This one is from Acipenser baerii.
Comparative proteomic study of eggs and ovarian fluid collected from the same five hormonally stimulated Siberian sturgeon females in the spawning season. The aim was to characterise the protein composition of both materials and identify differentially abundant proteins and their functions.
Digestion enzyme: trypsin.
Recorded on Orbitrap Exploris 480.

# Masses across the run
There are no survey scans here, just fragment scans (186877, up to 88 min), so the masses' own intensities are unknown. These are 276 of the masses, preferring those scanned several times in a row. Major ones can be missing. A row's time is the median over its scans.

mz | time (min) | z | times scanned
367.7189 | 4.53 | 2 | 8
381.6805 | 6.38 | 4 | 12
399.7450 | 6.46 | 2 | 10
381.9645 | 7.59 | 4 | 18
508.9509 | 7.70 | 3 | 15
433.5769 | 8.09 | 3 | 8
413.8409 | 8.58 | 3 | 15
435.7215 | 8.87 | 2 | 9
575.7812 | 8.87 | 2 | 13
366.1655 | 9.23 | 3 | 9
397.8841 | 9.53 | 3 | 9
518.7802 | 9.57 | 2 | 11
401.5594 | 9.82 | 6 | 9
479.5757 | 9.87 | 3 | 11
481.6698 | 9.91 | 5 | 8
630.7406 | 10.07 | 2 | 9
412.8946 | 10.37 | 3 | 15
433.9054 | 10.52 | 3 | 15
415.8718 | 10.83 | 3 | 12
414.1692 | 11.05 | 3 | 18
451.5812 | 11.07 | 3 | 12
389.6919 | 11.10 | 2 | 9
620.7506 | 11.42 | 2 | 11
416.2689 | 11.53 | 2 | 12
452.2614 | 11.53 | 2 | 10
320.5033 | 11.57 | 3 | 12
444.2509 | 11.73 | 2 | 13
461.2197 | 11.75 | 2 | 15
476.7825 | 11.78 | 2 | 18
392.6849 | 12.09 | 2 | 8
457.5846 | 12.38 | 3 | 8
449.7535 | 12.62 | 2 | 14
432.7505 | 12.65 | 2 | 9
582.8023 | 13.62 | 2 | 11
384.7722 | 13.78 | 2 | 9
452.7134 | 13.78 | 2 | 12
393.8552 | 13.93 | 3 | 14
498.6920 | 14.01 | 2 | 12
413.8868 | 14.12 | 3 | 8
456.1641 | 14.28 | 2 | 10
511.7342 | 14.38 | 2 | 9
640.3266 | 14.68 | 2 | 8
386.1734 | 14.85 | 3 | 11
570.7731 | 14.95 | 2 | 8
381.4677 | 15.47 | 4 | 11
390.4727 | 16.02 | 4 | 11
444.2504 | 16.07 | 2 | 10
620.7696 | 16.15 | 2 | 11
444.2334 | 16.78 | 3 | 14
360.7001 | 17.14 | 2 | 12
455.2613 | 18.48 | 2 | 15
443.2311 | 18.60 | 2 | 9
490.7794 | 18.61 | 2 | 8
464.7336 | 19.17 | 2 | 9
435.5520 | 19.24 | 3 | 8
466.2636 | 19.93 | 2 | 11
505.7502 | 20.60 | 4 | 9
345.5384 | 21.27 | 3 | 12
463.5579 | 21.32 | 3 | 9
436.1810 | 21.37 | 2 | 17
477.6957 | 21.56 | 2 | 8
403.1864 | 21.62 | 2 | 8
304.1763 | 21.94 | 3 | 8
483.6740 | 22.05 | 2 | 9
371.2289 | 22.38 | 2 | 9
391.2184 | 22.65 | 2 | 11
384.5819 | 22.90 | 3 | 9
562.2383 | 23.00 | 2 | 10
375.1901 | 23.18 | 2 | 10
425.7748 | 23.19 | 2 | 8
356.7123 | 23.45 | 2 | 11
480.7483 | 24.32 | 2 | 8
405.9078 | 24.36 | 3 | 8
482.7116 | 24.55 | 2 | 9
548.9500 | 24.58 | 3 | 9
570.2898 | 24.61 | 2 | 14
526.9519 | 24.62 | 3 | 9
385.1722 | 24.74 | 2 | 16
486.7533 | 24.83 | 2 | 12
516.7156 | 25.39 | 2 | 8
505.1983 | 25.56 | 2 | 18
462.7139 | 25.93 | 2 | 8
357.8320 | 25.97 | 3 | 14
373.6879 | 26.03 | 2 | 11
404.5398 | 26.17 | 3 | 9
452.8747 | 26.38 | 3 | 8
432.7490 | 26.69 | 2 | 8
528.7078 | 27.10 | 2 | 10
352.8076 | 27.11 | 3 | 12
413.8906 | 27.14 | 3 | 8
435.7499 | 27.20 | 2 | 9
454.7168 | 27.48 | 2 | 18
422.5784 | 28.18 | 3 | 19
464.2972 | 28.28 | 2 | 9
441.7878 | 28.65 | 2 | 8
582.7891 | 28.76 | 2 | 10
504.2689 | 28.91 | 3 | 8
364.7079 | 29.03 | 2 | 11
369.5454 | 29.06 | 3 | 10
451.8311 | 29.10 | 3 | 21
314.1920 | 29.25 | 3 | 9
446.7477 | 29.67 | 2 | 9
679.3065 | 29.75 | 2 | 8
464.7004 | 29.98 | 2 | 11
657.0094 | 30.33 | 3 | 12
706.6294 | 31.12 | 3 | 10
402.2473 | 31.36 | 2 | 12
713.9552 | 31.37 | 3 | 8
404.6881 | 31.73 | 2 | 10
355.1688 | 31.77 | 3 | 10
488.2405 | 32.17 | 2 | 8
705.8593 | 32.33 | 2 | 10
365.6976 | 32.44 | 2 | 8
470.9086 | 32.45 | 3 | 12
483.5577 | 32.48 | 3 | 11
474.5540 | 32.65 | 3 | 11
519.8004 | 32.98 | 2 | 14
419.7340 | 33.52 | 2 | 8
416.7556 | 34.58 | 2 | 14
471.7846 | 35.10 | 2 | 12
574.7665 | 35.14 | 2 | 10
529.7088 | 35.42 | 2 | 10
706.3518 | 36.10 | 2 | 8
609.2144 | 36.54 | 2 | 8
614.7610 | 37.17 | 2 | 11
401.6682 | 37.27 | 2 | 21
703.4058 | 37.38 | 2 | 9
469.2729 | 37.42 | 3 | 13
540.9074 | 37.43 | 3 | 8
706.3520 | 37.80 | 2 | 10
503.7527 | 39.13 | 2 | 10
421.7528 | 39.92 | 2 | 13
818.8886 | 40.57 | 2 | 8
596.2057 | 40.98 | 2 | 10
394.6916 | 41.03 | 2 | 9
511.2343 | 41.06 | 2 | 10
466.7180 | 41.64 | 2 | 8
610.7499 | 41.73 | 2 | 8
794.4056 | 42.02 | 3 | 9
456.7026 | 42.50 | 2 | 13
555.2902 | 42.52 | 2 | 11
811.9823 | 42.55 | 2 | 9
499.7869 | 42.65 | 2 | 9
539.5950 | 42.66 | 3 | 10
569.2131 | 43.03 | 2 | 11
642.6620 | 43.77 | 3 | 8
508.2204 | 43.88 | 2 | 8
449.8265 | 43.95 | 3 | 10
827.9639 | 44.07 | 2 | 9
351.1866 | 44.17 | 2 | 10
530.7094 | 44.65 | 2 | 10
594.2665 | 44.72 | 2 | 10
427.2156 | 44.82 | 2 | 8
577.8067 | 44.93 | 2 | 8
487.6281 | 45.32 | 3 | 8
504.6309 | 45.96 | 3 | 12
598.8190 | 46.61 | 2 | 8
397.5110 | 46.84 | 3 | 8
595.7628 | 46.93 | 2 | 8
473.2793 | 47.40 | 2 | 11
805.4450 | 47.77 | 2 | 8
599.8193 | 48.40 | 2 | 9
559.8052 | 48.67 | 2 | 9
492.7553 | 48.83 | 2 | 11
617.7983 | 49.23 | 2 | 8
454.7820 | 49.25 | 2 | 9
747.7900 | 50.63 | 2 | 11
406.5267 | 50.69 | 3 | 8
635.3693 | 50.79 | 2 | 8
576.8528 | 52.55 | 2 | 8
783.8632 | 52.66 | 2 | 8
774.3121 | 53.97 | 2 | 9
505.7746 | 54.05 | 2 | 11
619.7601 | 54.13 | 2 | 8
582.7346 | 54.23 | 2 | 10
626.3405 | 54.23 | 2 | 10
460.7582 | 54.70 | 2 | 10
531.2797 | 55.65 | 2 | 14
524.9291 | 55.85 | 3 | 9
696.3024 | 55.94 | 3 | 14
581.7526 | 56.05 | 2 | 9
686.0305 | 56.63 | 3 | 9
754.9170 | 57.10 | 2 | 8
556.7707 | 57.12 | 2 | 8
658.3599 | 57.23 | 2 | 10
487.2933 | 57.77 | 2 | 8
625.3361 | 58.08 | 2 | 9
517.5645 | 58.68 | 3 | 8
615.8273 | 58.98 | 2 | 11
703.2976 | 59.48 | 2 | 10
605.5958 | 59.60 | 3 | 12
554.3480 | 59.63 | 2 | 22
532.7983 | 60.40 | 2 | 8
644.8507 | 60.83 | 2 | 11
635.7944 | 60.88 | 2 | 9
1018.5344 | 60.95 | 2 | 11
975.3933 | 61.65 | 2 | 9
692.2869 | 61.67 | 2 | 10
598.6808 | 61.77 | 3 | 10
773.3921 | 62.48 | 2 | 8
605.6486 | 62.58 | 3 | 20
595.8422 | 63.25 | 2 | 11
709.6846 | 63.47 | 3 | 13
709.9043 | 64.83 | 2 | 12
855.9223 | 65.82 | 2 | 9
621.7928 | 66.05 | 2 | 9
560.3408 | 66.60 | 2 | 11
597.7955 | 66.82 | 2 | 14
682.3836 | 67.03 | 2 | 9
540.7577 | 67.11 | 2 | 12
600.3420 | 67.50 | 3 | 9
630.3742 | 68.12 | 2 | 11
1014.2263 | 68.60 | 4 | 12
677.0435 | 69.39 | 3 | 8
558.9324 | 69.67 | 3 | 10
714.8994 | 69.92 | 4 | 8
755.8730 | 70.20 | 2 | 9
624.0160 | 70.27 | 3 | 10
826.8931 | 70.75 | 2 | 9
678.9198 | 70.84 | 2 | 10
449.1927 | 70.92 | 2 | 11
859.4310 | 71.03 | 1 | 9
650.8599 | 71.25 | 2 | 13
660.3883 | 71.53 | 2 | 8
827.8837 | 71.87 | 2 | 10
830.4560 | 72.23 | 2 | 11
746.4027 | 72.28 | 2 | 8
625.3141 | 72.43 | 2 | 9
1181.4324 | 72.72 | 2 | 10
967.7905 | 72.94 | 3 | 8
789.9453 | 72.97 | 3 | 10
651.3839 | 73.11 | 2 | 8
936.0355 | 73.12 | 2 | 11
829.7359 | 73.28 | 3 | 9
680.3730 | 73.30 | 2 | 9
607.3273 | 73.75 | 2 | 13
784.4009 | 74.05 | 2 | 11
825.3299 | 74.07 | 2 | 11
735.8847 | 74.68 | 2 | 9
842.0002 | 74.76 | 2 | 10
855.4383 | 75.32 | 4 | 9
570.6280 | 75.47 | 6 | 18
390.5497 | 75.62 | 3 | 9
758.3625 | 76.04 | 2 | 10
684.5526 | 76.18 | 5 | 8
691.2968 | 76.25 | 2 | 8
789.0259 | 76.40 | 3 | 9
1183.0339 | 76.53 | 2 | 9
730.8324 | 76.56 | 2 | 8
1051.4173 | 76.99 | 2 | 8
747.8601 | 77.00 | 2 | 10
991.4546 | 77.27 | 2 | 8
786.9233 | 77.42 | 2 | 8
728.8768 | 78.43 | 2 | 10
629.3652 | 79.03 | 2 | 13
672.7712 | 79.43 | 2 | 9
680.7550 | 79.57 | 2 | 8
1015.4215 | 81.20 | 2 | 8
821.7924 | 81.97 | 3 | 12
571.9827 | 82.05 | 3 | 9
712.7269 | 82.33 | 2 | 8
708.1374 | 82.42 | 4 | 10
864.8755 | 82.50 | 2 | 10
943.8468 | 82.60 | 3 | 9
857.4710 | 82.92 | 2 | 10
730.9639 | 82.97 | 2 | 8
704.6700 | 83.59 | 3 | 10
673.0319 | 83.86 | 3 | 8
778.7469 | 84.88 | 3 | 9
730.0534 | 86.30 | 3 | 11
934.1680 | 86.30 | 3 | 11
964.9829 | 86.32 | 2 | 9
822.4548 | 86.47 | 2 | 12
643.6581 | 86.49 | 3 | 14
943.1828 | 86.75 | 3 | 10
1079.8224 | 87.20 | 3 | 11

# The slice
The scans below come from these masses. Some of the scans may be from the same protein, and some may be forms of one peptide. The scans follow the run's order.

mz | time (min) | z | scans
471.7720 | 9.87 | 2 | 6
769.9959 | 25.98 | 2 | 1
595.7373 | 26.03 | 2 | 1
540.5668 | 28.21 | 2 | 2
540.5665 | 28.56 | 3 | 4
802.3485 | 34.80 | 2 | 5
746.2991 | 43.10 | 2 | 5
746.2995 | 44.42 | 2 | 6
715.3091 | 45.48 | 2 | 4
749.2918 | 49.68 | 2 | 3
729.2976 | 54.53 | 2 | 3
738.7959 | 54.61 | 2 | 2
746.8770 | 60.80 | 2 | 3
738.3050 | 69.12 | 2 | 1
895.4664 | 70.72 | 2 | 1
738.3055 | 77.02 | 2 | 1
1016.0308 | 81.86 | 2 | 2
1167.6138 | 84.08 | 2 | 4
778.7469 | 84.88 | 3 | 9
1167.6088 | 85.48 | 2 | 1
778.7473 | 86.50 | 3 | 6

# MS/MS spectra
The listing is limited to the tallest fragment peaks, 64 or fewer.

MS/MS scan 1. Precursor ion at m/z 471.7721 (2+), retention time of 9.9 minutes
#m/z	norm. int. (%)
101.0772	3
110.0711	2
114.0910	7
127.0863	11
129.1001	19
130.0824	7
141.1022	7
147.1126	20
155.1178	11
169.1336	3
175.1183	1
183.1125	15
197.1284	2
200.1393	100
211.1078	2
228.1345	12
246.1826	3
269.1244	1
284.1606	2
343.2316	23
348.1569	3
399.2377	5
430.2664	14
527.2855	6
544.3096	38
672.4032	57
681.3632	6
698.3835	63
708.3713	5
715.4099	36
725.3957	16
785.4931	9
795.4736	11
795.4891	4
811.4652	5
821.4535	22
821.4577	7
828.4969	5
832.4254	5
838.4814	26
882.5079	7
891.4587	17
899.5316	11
Best candidate: NIK[Carbamyl]NSPVK
Assignment confidence: 0.90
Protein: Vitellogenin-like (AOXY_G13922, A0AAD8G1Q3, Acipenser oxyrinchus)
Peak identities: 200.1393 a2 | 698.3835 y6-NH3 | 544.3096 y5 | 715.4099 y6 | 343.2316 y3 | 147.1126 y1 | 430.2664 y4 | 228.1345 b2 | 527.2855 y5-NH3 | 811.4652 y7-NH3 | 828.4969 y7 | 399.2377 b3 | 246.1826 y2 | 169.1336 int(PV-CO) | 197.1284 int(PV) | 284.1606 int(SPV) | 211.1078 b2-NH3

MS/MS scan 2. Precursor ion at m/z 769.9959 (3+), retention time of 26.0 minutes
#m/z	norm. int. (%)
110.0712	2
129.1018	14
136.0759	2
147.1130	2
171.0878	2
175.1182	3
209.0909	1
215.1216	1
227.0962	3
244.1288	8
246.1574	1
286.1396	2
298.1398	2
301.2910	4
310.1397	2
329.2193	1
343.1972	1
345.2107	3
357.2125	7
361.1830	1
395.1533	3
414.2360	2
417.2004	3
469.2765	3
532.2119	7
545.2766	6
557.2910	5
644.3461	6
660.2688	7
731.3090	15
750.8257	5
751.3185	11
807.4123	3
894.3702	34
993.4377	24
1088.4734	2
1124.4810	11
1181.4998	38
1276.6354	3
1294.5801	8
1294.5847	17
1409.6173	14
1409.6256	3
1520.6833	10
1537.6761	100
Best candidate: KDIGMVYTEQC[Methylthio]DRC[Methylthio]QQNGK
Assignment confidence: 0.90
Protein: Vitellogenin-like (AOXY_G13922, A0AAD8G1Q3, Acipenser oxyrinchus)
Peak identities: 129.1018 y1-H2O | 244.1288 b2 | 357.2125 b3 | 644.3461 b6 | 545.2766 b5 | 807.4123 b7 | 414.2360 b4 | 136.0759 imm(Y) | 147.1130 y1 | 329.2193 a3

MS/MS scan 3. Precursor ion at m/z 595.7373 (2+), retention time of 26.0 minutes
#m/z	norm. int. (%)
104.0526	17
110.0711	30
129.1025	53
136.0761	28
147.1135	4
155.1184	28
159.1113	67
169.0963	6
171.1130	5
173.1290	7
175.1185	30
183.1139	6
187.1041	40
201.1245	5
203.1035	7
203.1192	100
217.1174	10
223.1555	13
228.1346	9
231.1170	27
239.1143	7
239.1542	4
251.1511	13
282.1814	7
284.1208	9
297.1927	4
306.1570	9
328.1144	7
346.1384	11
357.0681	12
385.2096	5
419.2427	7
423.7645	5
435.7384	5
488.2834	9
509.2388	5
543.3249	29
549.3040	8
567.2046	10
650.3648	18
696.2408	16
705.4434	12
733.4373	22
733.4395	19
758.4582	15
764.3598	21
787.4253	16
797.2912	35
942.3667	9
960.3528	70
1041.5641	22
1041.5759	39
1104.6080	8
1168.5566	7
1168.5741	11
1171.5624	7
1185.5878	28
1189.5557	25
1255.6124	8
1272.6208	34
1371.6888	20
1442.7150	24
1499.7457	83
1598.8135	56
Best candidate: MVYTEQC[Methylthio]DR
Assignment confidence: 0.99
Protein: Vitellogenin-like (AOXY_G13922, A0AAD8G1Q3, Acipenser oxyrinchus)
Peak identities: 203.1192 a2 | 960.3528 y7 | 797.2912 y6 | 175.1185 y1 | 136.0761 imm(Y) | 231.1170 b2 | 104.0526 imm(M) | 696.2408 y5 | 567.2046 y4

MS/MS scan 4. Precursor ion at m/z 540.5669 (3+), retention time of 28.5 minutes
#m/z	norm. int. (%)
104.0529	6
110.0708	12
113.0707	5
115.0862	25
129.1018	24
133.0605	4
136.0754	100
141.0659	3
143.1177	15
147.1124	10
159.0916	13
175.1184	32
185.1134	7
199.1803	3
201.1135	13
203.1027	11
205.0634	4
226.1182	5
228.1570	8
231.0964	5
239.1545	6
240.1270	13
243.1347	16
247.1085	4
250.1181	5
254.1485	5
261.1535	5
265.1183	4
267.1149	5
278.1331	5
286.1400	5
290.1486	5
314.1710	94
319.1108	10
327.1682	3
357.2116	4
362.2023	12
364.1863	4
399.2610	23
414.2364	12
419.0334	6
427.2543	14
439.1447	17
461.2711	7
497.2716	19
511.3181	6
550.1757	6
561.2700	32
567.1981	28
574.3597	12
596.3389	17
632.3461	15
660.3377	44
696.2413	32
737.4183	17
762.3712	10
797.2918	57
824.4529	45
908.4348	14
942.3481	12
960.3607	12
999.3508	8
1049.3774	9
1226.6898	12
Relative to scan 3, this peptide measures about 429.22 Da heavier. The peaks in common include that scan's y1, y4, y5, y6 and y7. Shifted by that mass: scan 3's b2 to 660.3377 (b6 here).
Best candidate: KDIGM[Oxidation]VYTEQC[Methylthio]DR
Assignment confidence: 0.99
Protein: Vitellogenin-like (AOXY_G13922, A0AAD8G1Q3, Acipenser oxyrinchus)
Peak identities: 136.0754 imm(Y) | 797.2918 y6 | 660.3377 b6 | 175.1184 y1 | 696.2413 y5 | 561.2700 b5 | 567.1981 y4 | 497.2716 b5-CH4SO | 596.3389 b6-CH4SO | 439.1447 y3 | 632.3461 a6 | 942.3481 y7-H2O | 960.3607 y7 | 414.2364 b4 | 203.1027 int(TE-CO) | 550.1757 y4-NH3 | 104.0529 imm(M) | 226.1182 b2-H2O | 290.1486 y2 | 231.0964 int(TE) | 286.1400 int(DIG) | 364.1863 int(VYT) | 265.1183 int(YT) | 357.2116 b3 | 247.1085 int(YT-H2O) | 205.0634 int(GM[Oxidation])

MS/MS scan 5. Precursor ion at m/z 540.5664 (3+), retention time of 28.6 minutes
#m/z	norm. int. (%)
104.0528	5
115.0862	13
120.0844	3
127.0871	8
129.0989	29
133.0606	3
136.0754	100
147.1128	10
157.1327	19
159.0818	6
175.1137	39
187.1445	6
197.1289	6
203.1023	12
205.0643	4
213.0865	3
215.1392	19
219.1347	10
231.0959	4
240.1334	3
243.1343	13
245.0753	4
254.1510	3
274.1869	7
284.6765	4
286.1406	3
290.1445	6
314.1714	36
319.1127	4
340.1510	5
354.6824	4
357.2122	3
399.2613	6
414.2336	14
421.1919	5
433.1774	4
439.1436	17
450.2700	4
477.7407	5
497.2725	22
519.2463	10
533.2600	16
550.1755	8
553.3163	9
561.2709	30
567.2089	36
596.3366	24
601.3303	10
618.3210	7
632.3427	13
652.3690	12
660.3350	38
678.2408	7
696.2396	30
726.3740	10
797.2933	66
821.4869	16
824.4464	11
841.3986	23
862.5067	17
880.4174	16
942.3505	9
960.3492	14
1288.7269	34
The same precursor as scan 4 and at about the same time. Recurring here: scan 4's b5, b6, y2, y3, y4, y5, y6 and y7.
Best candidate: KDIGM[Oxidation]VYTEQC[Methylthio]DR
Assignment confidence: 0.99
Protein: Vitellogenin-like (AOXY_G13922, A0AAD8G1Q3, Acipenser oxyrinchus)
Peak identities: 136.0754 imm(Y) | 797.2933 y6 | 660.3350 b6 | 567.2089 y4 | 561.2709 b5 | 696.2396 y5 | 596.3366 b6-CH4SO | 497.2725 b5-CH4SO | 439.1436 y3 | 414.2336 b4 | 960.3492 y7 | 632.3427 a6 | 203.1023 int(TE-CO) | 942.3505 y7-H2O | 550.1755 y4-NH3 | 678.2408 y5-H2O | 290.1445 y2 | 104.0528 imm(M) | 433.1774 int(DIGM[Oxidation]) | 205.0643 int(GM[Oxidation]) | 231.0959 int(TE) | 286.1406 int(DIG) | 357.2122 b3 | 213.0865 int(TE-H2O)

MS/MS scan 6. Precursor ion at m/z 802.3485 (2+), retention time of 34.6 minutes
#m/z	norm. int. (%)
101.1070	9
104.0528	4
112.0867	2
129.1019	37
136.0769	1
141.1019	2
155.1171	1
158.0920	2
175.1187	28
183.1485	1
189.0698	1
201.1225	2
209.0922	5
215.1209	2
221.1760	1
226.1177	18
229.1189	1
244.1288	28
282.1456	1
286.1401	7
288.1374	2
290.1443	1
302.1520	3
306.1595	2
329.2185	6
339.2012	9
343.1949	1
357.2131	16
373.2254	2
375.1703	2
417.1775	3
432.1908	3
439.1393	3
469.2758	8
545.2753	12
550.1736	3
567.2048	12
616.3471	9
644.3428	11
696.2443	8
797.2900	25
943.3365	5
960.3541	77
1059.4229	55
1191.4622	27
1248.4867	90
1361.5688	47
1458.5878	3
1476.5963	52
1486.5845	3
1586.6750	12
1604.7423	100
Compared with scan 5, this peptide measures about 15.99 Da lighter. Shared peaks include scan 5's b3, y2, y3, y4, y5, y6 and y7. Moved by the same mass: scan 5's b5 to 545.2753, b6 to 644.3428.
Best candidate: KDIGMVYTEQC[Methylthio]DR
Assignment confidence: 0.99
Protein: Vitellogenin-like (AOXY_G13922, A0AAD8G1Q3, Acipenser oxyrinchus)
Peak identities: 960.3541 y7 | 1059.4229 y8 | 244.1288 b2 | 175.1187 y1 | 797.2900 y6 | 226.1177 b2-H2O | 357.2131 b3 | 567.2048 y4 | 545.2753 b5 | 644.3428 b6 | 339.2012 b3-H2O | 101.1070 a1 | 616.3471 a6 | 696.2443 y5 | 286.1401 int(DIG) | 329.2185 a3 | 104.0528 imm(M) | 417.1775 int(DIGM) | 302.1520 int(IGM) | 439.1393 y3 | 550.1736 y4-NH3 | 201.1225 int(DI-CO) | 112.0867 imm(R-NH3) | 158.0920 y1-NH3 | 288.1374 int(GMV) | 290.1443 y2 | 229.1189 int(DI) | 189.0698 int(GM) | 136.0769 imm(Y)

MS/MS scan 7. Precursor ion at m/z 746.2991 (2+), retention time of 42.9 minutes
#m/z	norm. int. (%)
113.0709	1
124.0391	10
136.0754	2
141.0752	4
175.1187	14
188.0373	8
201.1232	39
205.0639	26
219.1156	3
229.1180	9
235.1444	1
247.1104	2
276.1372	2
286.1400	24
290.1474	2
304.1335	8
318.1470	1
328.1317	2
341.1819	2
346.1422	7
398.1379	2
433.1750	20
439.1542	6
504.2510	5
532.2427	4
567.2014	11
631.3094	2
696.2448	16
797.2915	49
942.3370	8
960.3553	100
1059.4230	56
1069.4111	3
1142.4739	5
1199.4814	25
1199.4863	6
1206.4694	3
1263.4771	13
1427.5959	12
Compared with scan 5, the neutral mass is about 128.09 Da lighter. The peaks in common include scan 5's y2, y4, y5, y6 and y7. Shifted by that mass: that scan's b3 to 229.1180 (b2 here), b4 to 286.1400 (b3 here), b5 to 433.1750 (b4 here), b6 to 532.2427 (b5 here).
Best candidate: DIGM[Oxidation]VYTEQC[Methylthio]DR
Assignment confidence: 0.99
Protein: Vitellogenin-like (AOXY_G13922, A0AAD8G1Q3, Acipenser oxyrinchus)
Peak identities: 960.3553 y7 | 1059.4230 y8 | 797.2915 y6 | 201.1232 a2 | 205.0639 int(GM[Oxidation]) | 1199.4814 y10-CH4SO | 286.1400 b3 | 433.1750 b4 | 696.2448 y5 | 175.1187 y1 | 1263.4771 y10 | 567.2014 y4 | 229.1180 b2 | 304.1335 int(GM[Oxidation]V) | 942.3370 y7-H2O | 504.2510 a5 | 532.2427 b5 | 219.1156 int(M[Oxidation]V-CO) | 1206.4694 y9 | 290.1474 y2 | 247.1104 int(M[Oxidation]V) | 631.3094 b6-CH4SO | 136.0754 imm(Y) | 318.1470 int(IGM[Oxidation])

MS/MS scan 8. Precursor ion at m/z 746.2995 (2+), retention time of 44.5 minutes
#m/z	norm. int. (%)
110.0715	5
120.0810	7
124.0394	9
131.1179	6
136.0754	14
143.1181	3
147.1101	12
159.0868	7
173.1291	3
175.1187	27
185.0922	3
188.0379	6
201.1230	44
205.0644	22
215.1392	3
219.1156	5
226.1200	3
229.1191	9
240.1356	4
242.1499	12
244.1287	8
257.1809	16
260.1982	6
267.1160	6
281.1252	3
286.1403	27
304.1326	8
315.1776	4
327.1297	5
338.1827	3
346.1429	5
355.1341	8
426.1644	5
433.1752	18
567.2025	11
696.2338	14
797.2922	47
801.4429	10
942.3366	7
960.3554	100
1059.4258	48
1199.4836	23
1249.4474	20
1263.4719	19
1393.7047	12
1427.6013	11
Same precursor as scan 7, but 2 min later. Recurring here: scan 7's b3, b4, y1, y4, y6, y7, y8 and y10.
Best candidate: DIGM[Oxidation]VYTEQC[Methylthio]DR
Assignment confidence: 0.99
Protein: Vitellogenin-like (AOXY_G13922, A0AAD8G1Q3, Acipenser oxyrinchus)
Peak identities: 960.3554 y7 | 1059.4258 y8 | 797.2922 y6 | 201.1230 a2 | 286.1403 b3 | 175.1187 y1 | 1199.4836 y10-CH4SO | 205.0644 int(GM[Oxidation]) | 1263.4719 y10 | 433.1752 b4 | 136.0754 imm(Y) | 567.2025 y4 | 229.1191 b2 | 304.1326 int(GM[Oxidation]V) | 942.3366 y7-H2O

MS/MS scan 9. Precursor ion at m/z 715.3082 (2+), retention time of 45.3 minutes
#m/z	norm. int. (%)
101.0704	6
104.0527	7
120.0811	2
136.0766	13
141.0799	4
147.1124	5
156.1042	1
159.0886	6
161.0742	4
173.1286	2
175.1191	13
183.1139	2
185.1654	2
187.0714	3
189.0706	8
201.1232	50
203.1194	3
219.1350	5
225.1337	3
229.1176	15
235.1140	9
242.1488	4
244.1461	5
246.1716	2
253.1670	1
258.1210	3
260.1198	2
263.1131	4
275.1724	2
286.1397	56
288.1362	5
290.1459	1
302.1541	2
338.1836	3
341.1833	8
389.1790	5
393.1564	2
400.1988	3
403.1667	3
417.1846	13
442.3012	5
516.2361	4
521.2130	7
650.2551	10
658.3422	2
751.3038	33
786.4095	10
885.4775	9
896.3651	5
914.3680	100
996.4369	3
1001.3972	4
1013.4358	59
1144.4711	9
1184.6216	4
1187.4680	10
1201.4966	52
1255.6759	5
Against scan 7, this peptide measures about 61.98 Da lighter. The peaks in common include that scan's b2, b3, y1 and y2. Shifted by that mass: scan 7's y9 to 1144.4711, y10 to 1201.4966.
Best candidate: DIGMVYTEQCDR
Assignment confidence: 0.99
Protein: Vitellogenin-like (AOXY_G13922, A0AAD8G1Q3, Acipenser oxyrinchus)
Peak identities: 914.3680 y7 | 1013.4358 y8 | 286.1397 b3 | 1201.4966 y10 | 201.1232 a2 | 751.3038 y6 | 229.1176 b2 | 136.0766 imm(Y) | 417.1846 b4 | 175.1191 y1 | 650.2551 y5 | 1144.4711 y9 | 189.0706 int(GM) | 104.0527 imm(M) | 521.2130 y4 | 101.0704 imm(Q) | 288.1362 int(GMV) | 896.3651 y7-H2O | 161.0742 int(GM-CO) | 393.1564 y3 | 302.1541 int(IGM) | 290.1459 y2

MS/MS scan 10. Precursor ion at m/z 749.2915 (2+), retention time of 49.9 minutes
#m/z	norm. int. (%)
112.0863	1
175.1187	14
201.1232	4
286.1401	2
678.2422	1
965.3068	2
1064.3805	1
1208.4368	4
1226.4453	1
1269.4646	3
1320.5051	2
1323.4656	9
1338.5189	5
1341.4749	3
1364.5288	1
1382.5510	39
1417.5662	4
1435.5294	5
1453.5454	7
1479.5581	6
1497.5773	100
Best candidate: DIGMVYTEQC[Methylthio]DR, carrying a sodium ion in place of a proton (+21.982 Da) at an undetermined site
Assignment confidence: 0.40
Protein: Vitellogenin-like (AOXY_G13922, A0AAD8G1Q3, Acipenser oxyrinchus), if the peptide is right
Peak identities: 1497.5773 parent | 1382.5510 y11 | 175.1187 y1 | 1323.4656 b11 | 201.1232 a2 | 1208.4368 b10 | 1269.4646 y10 | 286.1401 b3 | 965.3068 y7-NH3 | 1064.3805 y8-NH3 | 1364.5288 y11-H2O | 112.0863 imm(R-NH3)

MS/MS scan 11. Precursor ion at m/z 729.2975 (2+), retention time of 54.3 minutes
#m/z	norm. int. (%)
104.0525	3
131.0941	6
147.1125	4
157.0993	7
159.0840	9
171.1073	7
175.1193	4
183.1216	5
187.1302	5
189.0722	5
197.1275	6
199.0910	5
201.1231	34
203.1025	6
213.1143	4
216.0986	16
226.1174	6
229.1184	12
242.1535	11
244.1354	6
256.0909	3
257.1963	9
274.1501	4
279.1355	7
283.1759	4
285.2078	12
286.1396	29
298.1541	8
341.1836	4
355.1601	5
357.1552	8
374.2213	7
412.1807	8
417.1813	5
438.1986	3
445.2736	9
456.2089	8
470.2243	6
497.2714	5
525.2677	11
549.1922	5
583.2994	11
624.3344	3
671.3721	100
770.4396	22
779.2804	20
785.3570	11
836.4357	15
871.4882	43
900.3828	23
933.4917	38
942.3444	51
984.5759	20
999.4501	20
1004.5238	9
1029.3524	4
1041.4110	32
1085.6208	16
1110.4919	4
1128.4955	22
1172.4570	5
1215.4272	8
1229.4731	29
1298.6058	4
Against scan 9, the neutral mass is about 27.98 Da heavier. The peaks in common include scan 9's b2, b3, b4 and y1. Shifted by that mass: scan 9's y4 to 549.1922, y6 to 779.2804, y7 to 942.3444, y8 to 1041.4110, y9 to 1172.4570.
Best candidate: DIGMVYTEQC[Methylthio]D[Dehydrated]R
Assignment confidence: 0.75
Alternative assignments: DIGMVYT[Dehydrated]EQC[Methylthio]DR (0.05); DIGMVYTE[Dehydrated]QC[Methylthio]DR (0.05)
Positional isomers that this scan does not fully resolve.
Protein: Vitellogenin-like (AOXY_G13922, A0AAD8G1Q3, Acipenser oxyrinchus)
Peak identities (best match): 942.3444 y7 | 201.1231 a2 | 1041.4110 y8 | 286.1396 b3 | 1229.4731 y10 | 779.2804 y6 | 229.1184 b2 | 417.1813 b4 | 549.1922 y4 | 1172.4570 y9 | 175.1193 y1 | 104.0525 imm(M)

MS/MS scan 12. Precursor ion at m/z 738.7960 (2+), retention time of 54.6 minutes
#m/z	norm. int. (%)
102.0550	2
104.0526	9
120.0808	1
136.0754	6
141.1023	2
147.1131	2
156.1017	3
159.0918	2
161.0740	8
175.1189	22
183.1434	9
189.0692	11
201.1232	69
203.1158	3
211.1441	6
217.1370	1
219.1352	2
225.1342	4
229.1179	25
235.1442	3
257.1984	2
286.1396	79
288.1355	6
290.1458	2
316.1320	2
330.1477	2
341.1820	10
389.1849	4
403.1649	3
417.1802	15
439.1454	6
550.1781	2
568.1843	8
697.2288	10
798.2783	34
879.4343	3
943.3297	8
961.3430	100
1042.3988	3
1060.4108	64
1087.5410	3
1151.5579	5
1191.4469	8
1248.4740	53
Compared with scan 9, this peptide measures about 46.98 Da heavier. Shared peaks include scan 9's b2, b3, b4, y1 and y2. Moved by the same mass: scan 9's y4 to 568.1843, y5 to 697.2288, y6 to 798.2783, y7 to 961.3430, y8 to 1060.4108.
Best candidate: DIGMVYTEQ[Deamidated]C[Methylthio]DR
Assignment confidence: 0.99
Protein: Vitellogenin-like (AOXY_G13922, A0AAD8G1Q3, Acipenser oxyrinchus)
Peak identities: 961.3430 y7 | 286.1396 b3 | 201.1232 a2 | 1060.4108 y8 | 1248.4740 y10 | 798.2783 y6 | 229.1179 b2 | 175.1189 y1 | 417.1802 b4 | 189.0692 int(GM) | 697.2288 y5 | 104.0526 imm(M) | 1191.4469 y9 | 161.0740 int(GM-CO) | 568.1843 y4 | 943.3297 y7-H2O | 439.1454 y3 | 136.0754 imm(Y) | 288.1355 int(GMV) | 389.1849 a4 | 1042.3988 y8-H2O | 290.1458 y2 | 102.0550 imm(E) | 550.1781 y4-H2O

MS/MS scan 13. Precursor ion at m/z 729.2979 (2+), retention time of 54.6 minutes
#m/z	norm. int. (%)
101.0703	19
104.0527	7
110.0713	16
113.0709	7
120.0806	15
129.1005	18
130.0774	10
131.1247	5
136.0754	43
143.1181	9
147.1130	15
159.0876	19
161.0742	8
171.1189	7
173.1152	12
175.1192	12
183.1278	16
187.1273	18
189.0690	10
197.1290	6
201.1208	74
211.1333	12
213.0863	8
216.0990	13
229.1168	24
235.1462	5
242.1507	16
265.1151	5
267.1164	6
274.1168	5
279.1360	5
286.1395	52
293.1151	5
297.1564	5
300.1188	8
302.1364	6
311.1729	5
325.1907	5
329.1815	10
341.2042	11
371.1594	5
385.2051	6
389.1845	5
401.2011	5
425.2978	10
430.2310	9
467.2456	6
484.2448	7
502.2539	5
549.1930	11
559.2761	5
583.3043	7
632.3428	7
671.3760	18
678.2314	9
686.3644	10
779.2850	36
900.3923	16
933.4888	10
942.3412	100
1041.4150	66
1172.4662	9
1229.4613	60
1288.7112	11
Compared with scan 9, this peptide measures about 27.98 Da heavier. The peaks in common include scan 9's b2, b3 and y1. Moved by the same mass: scan 9's y4 to 549.1930, y5 to 678.2314, y6 to 779.2850, y7 to 942.3412, y8 to 1041.4150.
Best candidate: DIGMVYTEQC[Methylthio]D[Dehydrated]R
Assignment confidence: 0.75
Alternative assignments: DIGMVYTE[Dehydrated]QC[Methylthio]DR (0.10)
Positional isomers that this scan does not fully resolve.
Protein: Vitellogenin-like (AOXY_G13922, A0AAD8G1Q3, Acipenser oxyrinchus)
Peak identities (best match): 942.3412 y7 | 201.1208 a2 | 1041.4150 y8 | 1229.4613 y10 | 286.1395 b3 | 136.0754 imm(Y) | 779.2850 y6 | 229.1168 b2 | 101.0703 imm(Q) | 175.1192 y1 | 549.1930 y4 | 189.0690 int(GM) | 678.2314 y5 | 1172.4662 y9 | 161.0742 int(GM-CO) | 104.0527 imm(M)

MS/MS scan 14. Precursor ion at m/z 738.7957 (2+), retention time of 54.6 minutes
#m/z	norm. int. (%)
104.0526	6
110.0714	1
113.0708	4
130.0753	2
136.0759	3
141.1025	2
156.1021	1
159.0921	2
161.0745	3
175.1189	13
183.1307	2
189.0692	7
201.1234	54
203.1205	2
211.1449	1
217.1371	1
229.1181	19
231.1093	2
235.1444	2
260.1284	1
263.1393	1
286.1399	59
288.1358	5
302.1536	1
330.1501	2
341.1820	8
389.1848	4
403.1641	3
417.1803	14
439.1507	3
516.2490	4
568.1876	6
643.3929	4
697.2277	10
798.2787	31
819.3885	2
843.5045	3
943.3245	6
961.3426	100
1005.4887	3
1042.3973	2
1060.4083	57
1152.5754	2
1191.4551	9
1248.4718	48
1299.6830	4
Same precursor as scan 12 and at about the same time. Recurring here: scan 12's y1, y4, y5, y6, y7, y8, y9 and y10.
Best candidate: DIGMVYTEQ[Deamidated]C[Methylthio]DR
Assignment confidence: 0.99
Protein: Vitellogenin-like (AOXY_G13922, A0AAD8G1Q3, Acipenser oxyrinchus)
Peak identities: 961.3426 y7 | 286.1399 b3 | 1060.4083 y8 | 201.1234 a2 | 1248.4718 y10 | 798.2787 y6 | 229.1181 b2 | 417.1803 b4 | 175.1189 y1 | 697.2277 y5 | 1191.4551 y9 | 189.0692 int(GM) | 568.1876 y4 | 104.0526 imm(M) | 943.3245 y7-H2O | 288.1358 int(GMV) | 516.2490 b5 | 389.1848 a4 | 136.0759 imm(Y) | 161.0745 int(GM-CO) | 1042.3973 y8-H2O | 235.1444 int(VY-CO) | 263.1393 int(VY) | 302.1536 int(IGM)

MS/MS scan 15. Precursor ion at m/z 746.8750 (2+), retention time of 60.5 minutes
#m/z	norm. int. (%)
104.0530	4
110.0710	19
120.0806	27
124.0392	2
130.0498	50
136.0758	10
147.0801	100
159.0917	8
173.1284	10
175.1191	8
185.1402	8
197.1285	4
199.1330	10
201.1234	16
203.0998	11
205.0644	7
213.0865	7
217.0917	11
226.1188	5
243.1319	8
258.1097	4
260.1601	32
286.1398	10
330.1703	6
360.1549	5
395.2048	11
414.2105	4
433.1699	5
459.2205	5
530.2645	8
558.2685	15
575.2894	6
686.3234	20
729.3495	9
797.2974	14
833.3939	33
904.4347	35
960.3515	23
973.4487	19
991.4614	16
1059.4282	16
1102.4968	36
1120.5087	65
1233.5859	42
Best candidate: GSLHYQFASELLQ
Assignment confidence: 0.99
Protein: Vitellogenin-like (AOXY_G13922, A0AAD8G1Q3, Acipenser oxyrinchus)
Peak identities: 1120.5087 b10 | 130.0498 y1-NH3 | 1233.5859 b11 | 1102.4968 b10-H2O | 904.4347 b8 | 833.3939 b7 | 260.1601 y2 | 120.0806 imm(F) | 686.3234 b6 | 110.0710 imm(H) | 973.4487 b9-H2O | 201.1234 int(SL) | 991.4614 b9 | 558.2685 b5 | 395.2048 b4 | 173.1284 int(SL-CO) | 136.0758 imm(Y) | 243.1319 y2-NH3 | 414.2105 int(LHY)

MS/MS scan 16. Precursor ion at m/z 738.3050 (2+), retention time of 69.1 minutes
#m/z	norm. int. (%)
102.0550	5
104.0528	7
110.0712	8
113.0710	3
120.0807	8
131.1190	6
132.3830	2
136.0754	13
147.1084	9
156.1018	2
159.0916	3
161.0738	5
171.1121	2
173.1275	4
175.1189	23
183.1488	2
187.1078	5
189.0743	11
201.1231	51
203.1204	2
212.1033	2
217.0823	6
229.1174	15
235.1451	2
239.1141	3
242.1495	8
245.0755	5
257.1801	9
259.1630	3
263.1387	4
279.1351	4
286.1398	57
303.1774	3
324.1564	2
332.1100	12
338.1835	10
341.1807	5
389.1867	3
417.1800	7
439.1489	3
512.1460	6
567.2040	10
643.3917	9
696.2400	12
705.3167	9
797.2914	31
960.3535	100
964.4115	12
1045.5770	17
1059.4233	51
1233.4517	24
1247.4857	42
Against scan 9, this peptide measures about 45.99 Da heavier. Recurring here: scan 9's b2, b3, b4 and y1. Moved by the same mass: that scan's y4 to 567.2040, y5 to 696.2400, y6 to 797.2914, y7 to 960.3535, y8 to 1059.4233.
Best candidate: DIGMVYTEQC[Methylthio]DR
Assignment confidence: 0.99
Protein: Vitellogenin-like (AOXY_G13922, A0AAD8G1Q3, Acipenser oxyrinchus)
Peak identities: 960.3535 y7 | 286.1398 b3 | 1059.4233 y8 | 201.1231 a2 | 1247.4857 y10 | 797.2914 y6 | 175.1189 y1 | 229.1174 b2 | 136.0754 imm(Y) | 696.2400 y5 | 567.2040 y4 | 104.0528 imm(M) | 417.1800 b4 | 102.0550 imm(E) | 263.1387 int(VY) | 389.1867 a4 | 235.1451 int(VY-CO) | 171.1121 int(IG)

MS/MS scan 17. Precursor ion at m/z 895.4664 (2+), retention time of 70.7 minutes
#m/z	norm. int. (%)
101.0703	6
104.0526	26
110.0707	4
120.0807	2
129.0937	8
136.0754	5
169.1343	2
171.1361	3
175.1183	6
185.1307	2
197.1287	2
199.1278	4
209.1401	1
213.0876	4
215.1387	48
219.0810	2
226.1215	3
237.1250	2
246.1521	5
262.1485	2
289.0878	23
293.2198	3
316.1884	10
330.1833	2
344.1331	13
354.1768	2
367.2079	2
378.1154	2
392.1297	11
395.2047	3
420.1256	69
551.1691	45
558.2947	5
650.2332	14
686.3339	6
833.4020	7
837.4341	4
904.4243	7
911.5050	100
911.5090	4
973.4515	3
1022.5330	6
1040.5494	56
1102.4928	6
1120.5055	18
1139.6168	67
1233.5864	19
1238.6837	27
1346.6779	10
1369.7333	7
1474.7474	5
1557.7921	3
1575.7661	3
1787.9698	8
Relative to scan 15, the neutral mass is about 297.18 Da heavier. Recurring here: scan 15's b4, b6, b7, b8, b10 and b11.
Best candidate: GSLHYQFASELLQTPV
Assignment confidence: 0.90
Protein: Vitellogenin-like (AOXY_G13922, A0AAD8G1Q3, Acipenser oxyrinchus)
Peak identities: 215.1387 y2 | 1233.5864 b11 | 1120.5055 b10 | 1346.6779 b12 | 316.1884 y3 | 904.4243 b8 | 833.4020 b7 | 1102.4928 b10-H2O | 101.0703 imm(Q) | 686.3339 b6 | 1474.7474 b13 | 136.0754 imm(Y) | 110.0707 imm(H) | 395.2047 b4 | 973.4515 b9-H2O | 1557.7921 b14-H2O | 1575.7661 b14 | 367.2079 a4 | 197.1287 y2-H2O | 120.0807 imm(F)

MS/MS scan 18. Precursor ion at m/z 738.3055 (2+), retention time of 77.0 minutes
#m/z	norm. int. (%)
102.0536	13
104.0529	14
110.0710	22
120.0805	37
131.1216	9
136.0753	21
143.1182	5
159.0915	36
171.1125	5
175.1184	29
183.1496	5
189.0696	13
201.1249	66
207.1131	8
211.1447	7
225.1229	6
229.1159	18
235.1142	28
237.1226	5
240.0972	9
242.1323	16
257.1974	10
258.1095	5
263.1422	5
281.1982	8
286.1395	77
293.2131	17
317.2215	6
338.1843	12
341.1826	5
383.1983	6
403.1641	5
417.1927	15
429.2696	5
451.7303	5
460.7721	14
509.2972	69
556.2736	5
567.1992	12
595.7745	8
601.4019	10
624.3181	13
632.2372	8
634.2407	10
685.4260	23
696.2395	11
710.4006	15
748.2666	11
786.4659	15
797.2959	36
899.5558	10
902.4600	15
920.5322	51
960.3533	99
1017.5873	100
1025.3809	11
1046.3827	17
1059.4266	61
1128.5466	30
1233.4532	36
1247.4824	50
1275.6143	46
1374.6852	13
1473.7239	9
The same precursor as scan 16, but 8 min later. Shared peaks include that scan's b3, y1, y4, y5, y6, y7, y8 and y10.
Best candidate: DIGMVYTEQC[Methylthio]DR
Assignment confidence: 0.90
Protein: Vitellogenin-like (AOXY_G13922, A0AAD8G1Q3, Acipenser oxyrinchus)
Peak identities: 960.3533 y7 | 286.1395 b3 | 201.1249 a2 | 1059.4266 y8 | 1247.4824 y10 | 797.2959 y6 | 175.1184 y1 | 136.0753 imm(Y) | 229.1159 b2 | 104.0529 imm(M) | 102.0536 imm(E) | 567.1992 y4 | 696.2395 y5

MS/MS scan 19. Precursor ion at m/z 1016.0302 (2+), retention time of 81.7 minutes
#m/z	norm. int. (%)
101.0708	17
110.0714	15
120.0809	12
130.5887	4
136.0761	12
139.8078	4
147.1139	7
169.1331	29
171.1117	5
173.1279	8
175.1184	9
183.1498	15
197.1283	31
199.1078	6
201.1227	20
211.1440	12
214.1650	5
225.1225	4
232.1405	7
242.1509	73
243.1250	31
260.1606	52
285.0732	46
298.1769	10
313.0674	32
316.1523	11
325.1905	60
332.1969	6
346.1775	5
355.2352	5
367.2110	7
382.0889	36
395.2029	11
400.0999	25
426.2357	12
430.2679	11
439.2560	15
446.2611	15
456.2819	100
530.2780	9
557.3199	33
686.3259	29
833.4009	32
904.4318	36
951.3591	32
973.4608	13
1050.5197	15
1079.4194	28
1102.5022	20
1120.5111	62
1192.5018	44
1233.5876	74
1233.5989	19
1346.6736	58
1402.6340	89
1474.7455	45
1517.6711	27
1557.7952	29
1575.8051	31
Relative to scan 17, this peptide measures about 241.13 Da heavier. Shared peaks include that scan's b4, b6, b7, b8, b10, b11, b12 and b13.
Best candidate: GSLHYQFASELLQTPVQL
Assignment confidence: 0.99
Protein: Vitellogenin-like (AOXY_G13922, A0AAD8G1Q3, Acipenser oxyrinchus)
Peak identities: 456.2819 y4 | 1233.5876 b11 | 242.1509 y2-H2O | 1120.5111 b10 | 1346.6736 b12 | 260.1606 y2 | 1474.7455 b13 | 904.4318 b8 | 833.4009 b7 | 197.1283 int(PV) | 1575.8051 b14 | 169.1331 int(PV-CO) | 686.3259 b6 | 1102.5022 b10-H2O | 201.1227 int(SL) | 101.0708 imm(Q) | 110.0714 imm(H) | 439.2560 y4-NH3 | 973.4608 b9-H2O | 136.0761 imm(Y) | 120.0809 imm(F) | 426.2357 int(QTPV) | 395.2029 b4 | 298.1769 int(TPV) | 173.1279 int(SL-CO) | 367.2110 a4 | 199.1078 int(TP) | 171.1117 int(TP-CO) | 355.2352 int(LLQ)

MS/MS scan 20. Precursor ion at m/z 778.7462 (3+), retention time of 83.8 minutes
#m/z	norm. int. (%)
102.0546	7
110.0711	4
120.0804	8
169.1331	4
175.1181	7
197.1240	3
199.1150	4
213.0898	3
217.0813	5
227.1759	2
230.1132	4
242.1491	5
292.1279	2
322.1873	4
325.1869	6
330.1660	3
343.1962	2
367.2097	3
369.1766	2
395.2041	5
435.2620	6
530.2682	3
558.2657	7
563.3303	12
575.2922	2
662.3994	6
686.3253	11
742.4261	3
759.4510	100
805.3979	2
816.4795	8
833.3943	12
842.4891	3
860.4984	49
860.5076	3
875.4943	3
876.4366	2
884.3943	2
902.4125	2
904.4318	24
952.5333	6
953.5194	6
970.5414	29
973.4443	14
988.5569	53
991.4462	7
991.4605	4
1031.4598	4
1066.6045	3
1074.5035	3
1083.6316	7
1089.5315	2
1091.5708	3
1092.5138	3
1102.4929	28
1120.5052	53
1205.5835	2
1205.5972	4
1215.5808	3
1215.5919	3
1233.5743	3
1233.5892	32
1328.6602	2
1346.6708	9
Relative to scan 19, the neutral mass is about 303.17 Da heavier. Recurring here: scan 19's b4, b6, b7, b8, b10, b11 and b12. Shifted by that mass: that scan's y2 to 563.3303 (y4 here), y4 to 759.4510 (y6 here).
Best candidate: GSLHYQFASELLQTPVQLFR
Assignment confidence: 0.99
Protein: Vitellogenin-like (AOXY_G13922, A0AAD8G1Q3, Acipenser oxyrinchus)
Peak identities: 759.4510 y6 | 1120.5052 b10 | 988.5569 y8 | 860.4984 y7 | 1233.5892 b11 | 970.5414 y8-H2O | 1102.4929 b10-H2O | 904.4318 b8 | 973.4443 b9-H2O | 833.3943 b7 | 563.3303 y4 | 686.3253 b6 | 1346.6708 b12 | 120.0804 imm(F) | 175.1181 y1 | 1083.6316 y9-H2O | 558.2657 b5 | 102.0546 imm(E) | 662.3994 y5 | 325.1869 int(PVQ) | 242.1491 int(LQ) | 395.2041 b4 | 217.0813 int(SE) | 322.1873 y2 | 991.4605 b9 | 110.0711 imm(H) | 1205.5972 a11 | 230.1132 int(QT) | 530.2682 a5 | 842.4891 y7-H2O | 1215.5808 b11-H2O | 330.1660 int(SEL) | 742.4261 y6-NH3 | 1092.5138 a10 | 367.2097 a4 | 876.4366 a8 | 805.3979 a7 | 343.1962 int(LQT) | 227.1759 int(LL) | 1328.6602 b12-H2O | 292.1279 int(YQ)

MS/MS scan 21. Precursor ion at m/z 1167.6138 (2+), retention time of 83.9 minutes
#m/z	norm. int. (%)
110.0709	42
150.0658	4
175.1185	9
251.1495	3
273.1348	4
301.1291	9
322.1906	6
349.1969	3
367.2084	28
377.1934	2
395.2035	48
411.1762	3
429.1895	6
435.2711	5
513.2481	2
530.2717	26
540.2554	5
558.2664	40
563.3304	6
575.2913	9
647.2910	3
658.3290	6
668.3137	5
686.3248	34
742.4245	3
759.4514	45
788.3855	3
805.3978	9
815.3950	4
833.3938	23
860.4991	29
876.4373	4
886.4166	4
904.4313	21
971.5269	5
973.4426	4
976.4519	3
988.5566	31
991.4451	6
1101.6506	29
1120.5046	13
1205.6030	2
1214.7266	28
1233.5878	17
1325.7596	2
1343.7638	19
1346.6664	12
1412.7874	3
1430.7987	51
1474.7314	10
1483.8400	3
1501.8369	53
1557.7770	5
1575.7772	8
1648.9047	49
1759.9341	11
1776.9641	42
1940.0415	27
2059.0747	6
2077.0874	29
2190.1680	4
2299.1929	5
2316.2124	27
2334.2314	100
The same neutral mass as scan 20, at another charge and at about the same time. Recurring here: scan 20's b11, b12, y1, y2, y4, y6, y7 and y8.
Best candidate: GSLHYQFASELLQTPVQLFR
Assignment confidence: 0.99
Protein: Vitellogenin-like (AOXY_G13922, A0AAD8G1Q3, Acipenser oxyrinchus)
Peak identities: 2334.2314 parent | 1501.8369 y13 | 1430.7987 y12 | 1648.9047 y14 | 395.2035 b4 | 759.4514 y6 | 1776.9641 y15 | 110.0709 imm(H) | 558.2664 b5 | 686.3248 b6 | 988.5566 y8 | 1101.6506 y9 | 2077.0874 y17 | 860.4991 y7 | 1214.7266 y10 | 367.2084 a4 | 1940.0415 y16 | 530.2717 a5 | 833.3938 b7 | 904.4313 b8 | 1343.7638 y11 | 1233.5878 b11 | 1120.5046 b10 | 1346.6664 b12 | 1759.9341 y15-NH3 | 1474.7314 b13 | 175.1185 y1 | 301.1291 int(HY) | 805.3978 a7 | 1575.7772 b14 | 563.3304 y4 | 2059.0747 y17-H2O | 429.1895 int(HYQ) | 658.3290 a6 | 322.1906 y2 | 435.2711 y3 | 668.3137 b6-H2O | 1557.7770 b14-H2O | 971.5269 y8-NH3 | 540.2554 b5-H2O | 273.1348 int(HY-CO) | 876.4373 a8 | 2190.1680 y18 | 886.4166 b8-H2O | 742.4245 y6-NH3 | 1412.7874 y12-H2O | 251.1495 int(LH) | 788.3855 b14²⁺ | 377.1934 b4-H2O | 1325.7596 y11-H2O

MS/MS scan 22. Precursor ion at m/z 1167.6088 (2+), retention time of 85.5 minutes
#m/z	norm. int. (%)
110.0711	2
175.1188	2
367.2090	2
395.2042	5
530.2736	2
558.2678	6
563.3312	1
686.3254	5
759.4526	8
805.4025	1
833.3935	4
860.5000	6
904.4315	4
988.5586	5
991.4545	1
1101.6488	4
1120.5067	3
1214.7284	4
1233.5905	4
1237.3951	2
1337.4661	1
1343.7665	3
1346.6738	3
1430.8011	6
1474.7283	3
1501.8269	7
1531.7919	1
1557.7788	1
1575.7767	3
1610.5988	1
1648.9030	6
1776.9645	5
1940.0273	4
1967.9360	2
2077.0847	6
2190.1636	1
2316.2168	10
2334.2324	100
The same precursor as scan 21, but 2 min later. Recurring here: scan 21's y11, y12, y13, y14, y15, y16, y17 and y18.
Best candidate: GSLHYQFASELLQTPVQLFR
Assignment confidence: 0.90
Protein: Vitellogenin-like (AOXY_G13922, A0AAD8G1Q3, Acipenser oxyrinchus)
Peak identities: 2334.2324 parent | 759.4526 y6 | 1501.8269 y13 | 1430.8011 y12 | 2077.0847 y17 | 860.5000 y7 | 1648.9030 y14 | 558.2678 b5 | 395.2042 b4 | 1776.9645 y15 | 686.3254 b6 | 988.5586 y8 | 1101.6488 y9 | 904.4315 b8 | 833.3935 b7 | 1214.7284 y10 | 1233.5905 b11 | 1940.0273 y16 | 1474.7283 b13 | 1346.6738 b12 | 1575.7767 b14 | 1343.7665 y11 | 1120.5067 b10 | 367.2090 a4 | 110.0711 imm(H) | 530.2736 a5 | 175.1188 y1 | 563.3312 y4 | 1557.7788 b14-H2O | 991.4545 b9 | 805.4025 a7 | 2190.1636 y18

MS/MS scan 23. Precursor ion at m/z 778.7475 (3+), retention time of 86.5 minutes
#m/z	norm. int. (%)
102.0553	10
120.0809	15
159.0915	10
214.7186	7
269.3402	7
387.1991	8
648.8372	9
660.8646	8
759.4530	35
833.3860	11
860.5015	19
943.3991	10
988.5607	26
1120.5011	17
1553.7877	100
The same precursor as scan 20, but 3 min later. Shared peaks include scan 20's b10, y6, y7 and y8.
Best candidate: GSLHYQFASELLQTPVQLFR
Assignment confidence: 0.90
Protein: Vitellogenin-like (AOXY_G13922, A0AAD8G1Q3, Acipenser oxyrinchus)
Peak identities: 759.4530 y6 | 988.5607 y8 | 860.5015 y7 | 1120.5011 b10 | 120.0809 imm(F) | 102.0553 imm(E)

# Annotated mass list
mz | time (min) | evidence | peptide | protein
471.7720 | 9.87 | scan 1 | NIK[Carbamyl]NSPVK | Vitellogenin-like (A0AAD8G1Q3)
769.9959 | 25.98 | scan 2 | KDIGMVYTEQC[Methylthio]DRC[Methylthio]QQNGK | Vitellogenin-like (A0AAD8G1Q3)
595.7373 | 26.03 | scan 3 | MVYTEQC[Methylthio]DR | Vitellogenin-like (A0AAD8G1Q3)
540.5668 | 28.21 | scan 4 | KDIGM[Oxidation]VYTEQC[Methylthio]DR | Vitellogenin-like (A0AAD8G1Q3)
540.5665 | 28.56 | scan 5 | KDIGM[Oxidation]VYTEQC[Methylthio]DR | Vitellogenin-like (A0AAD8G1Q3)
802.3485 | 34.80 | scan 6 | KDIGMVYTEQC[Methylthio]DR | Vitellogenin-like (A0AAD8G1Q3)
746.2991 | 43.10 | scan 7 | DIGM[Oxidation]VYTEQC[Methylthio]DR | Vitellogenin-like (A0AAD8G1Q3)
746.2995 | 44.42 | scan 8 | DIGM[Oxidation]VYTEQC[Methylthio]DR | Vitellogenin-like (A0AAD8G1Q3)
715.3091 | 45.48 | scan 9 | DIGMVYTEQCDR | Vitellogenin-like (A0AAD8G1Q3)
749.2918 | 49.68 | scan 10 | DIGMVYTEQC[Methylthio]DR and a sodium ion in place of a proton (+21.982 Da), position not fixed by the fragments (only a guess) | Vitellogenin-like (A0AAD8G1Q3), if the peptide is right
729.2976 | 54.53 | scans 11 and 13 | DIGMVYTEQC[Methylthio]D[Dehydrated]R (site uncertain) | Vitellogenin-like (A0AAD8G1Q3)
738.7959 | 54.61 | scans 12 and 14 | DIGMVYTEQ[Deamidated]C[Methylthio]DR | Vitellogenin-like (A0AAD8G1Q3)
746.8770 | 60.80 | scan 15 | GSLHYQFASELLQ | Vitellogenin-like (A0AAD8G1Q3)
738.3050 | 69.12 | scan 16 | DIGMVYTEQC[Methylthio]DR | Vitellogenin-like (A0AAD8G1Q3)
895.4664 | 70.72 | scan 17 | GSLHYQFASELLQTPV | Vitellogenin-like (A0AAD8G1Q3)
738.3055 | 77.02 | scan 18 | DIGMVYTEQC[Methylthio]DR | Vitellogenin-like (A0AAD8G1Q3)
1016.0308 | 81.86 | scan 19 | GSLHYQFASELLQTPVQL | Vitellogenin-like (A0AAD8G1Q3)
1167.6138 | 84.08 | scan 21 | GSLHYQFASELLQTPVQLFR | Vitellogenin-like (A0AAD8G1Q3)
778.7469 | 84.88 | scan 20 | GSLHYQFASELLQTPVQLFR | Vitellogenin-like (A0AAD8G1Q3)
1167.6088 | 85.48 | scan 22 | GSLHYQFASELLQTPVQLFR | Vitellogenin-like (A0AAD8G1Q3)
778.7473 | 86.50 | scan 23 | GSLHYQFASELLQTPVQLFR | Vitellogenin-like (A0AAD8G1Q3)

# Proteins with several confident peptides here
- Scans 1, 2, 3, 4, 5, 6, 7, 8, 9, 11, 12, 13, 14, 15, 16, 17, 18, 19, 20, 21, 22 and 23: 9 peptides of Vitellogenin-like (AOXY_G13922, A0AAD8G1Q3, Acipenser oxyrinchus). These scans cover residues 194-212, 266-273 and 283-302 of its 1749 residues. Scan 10 may belong here too.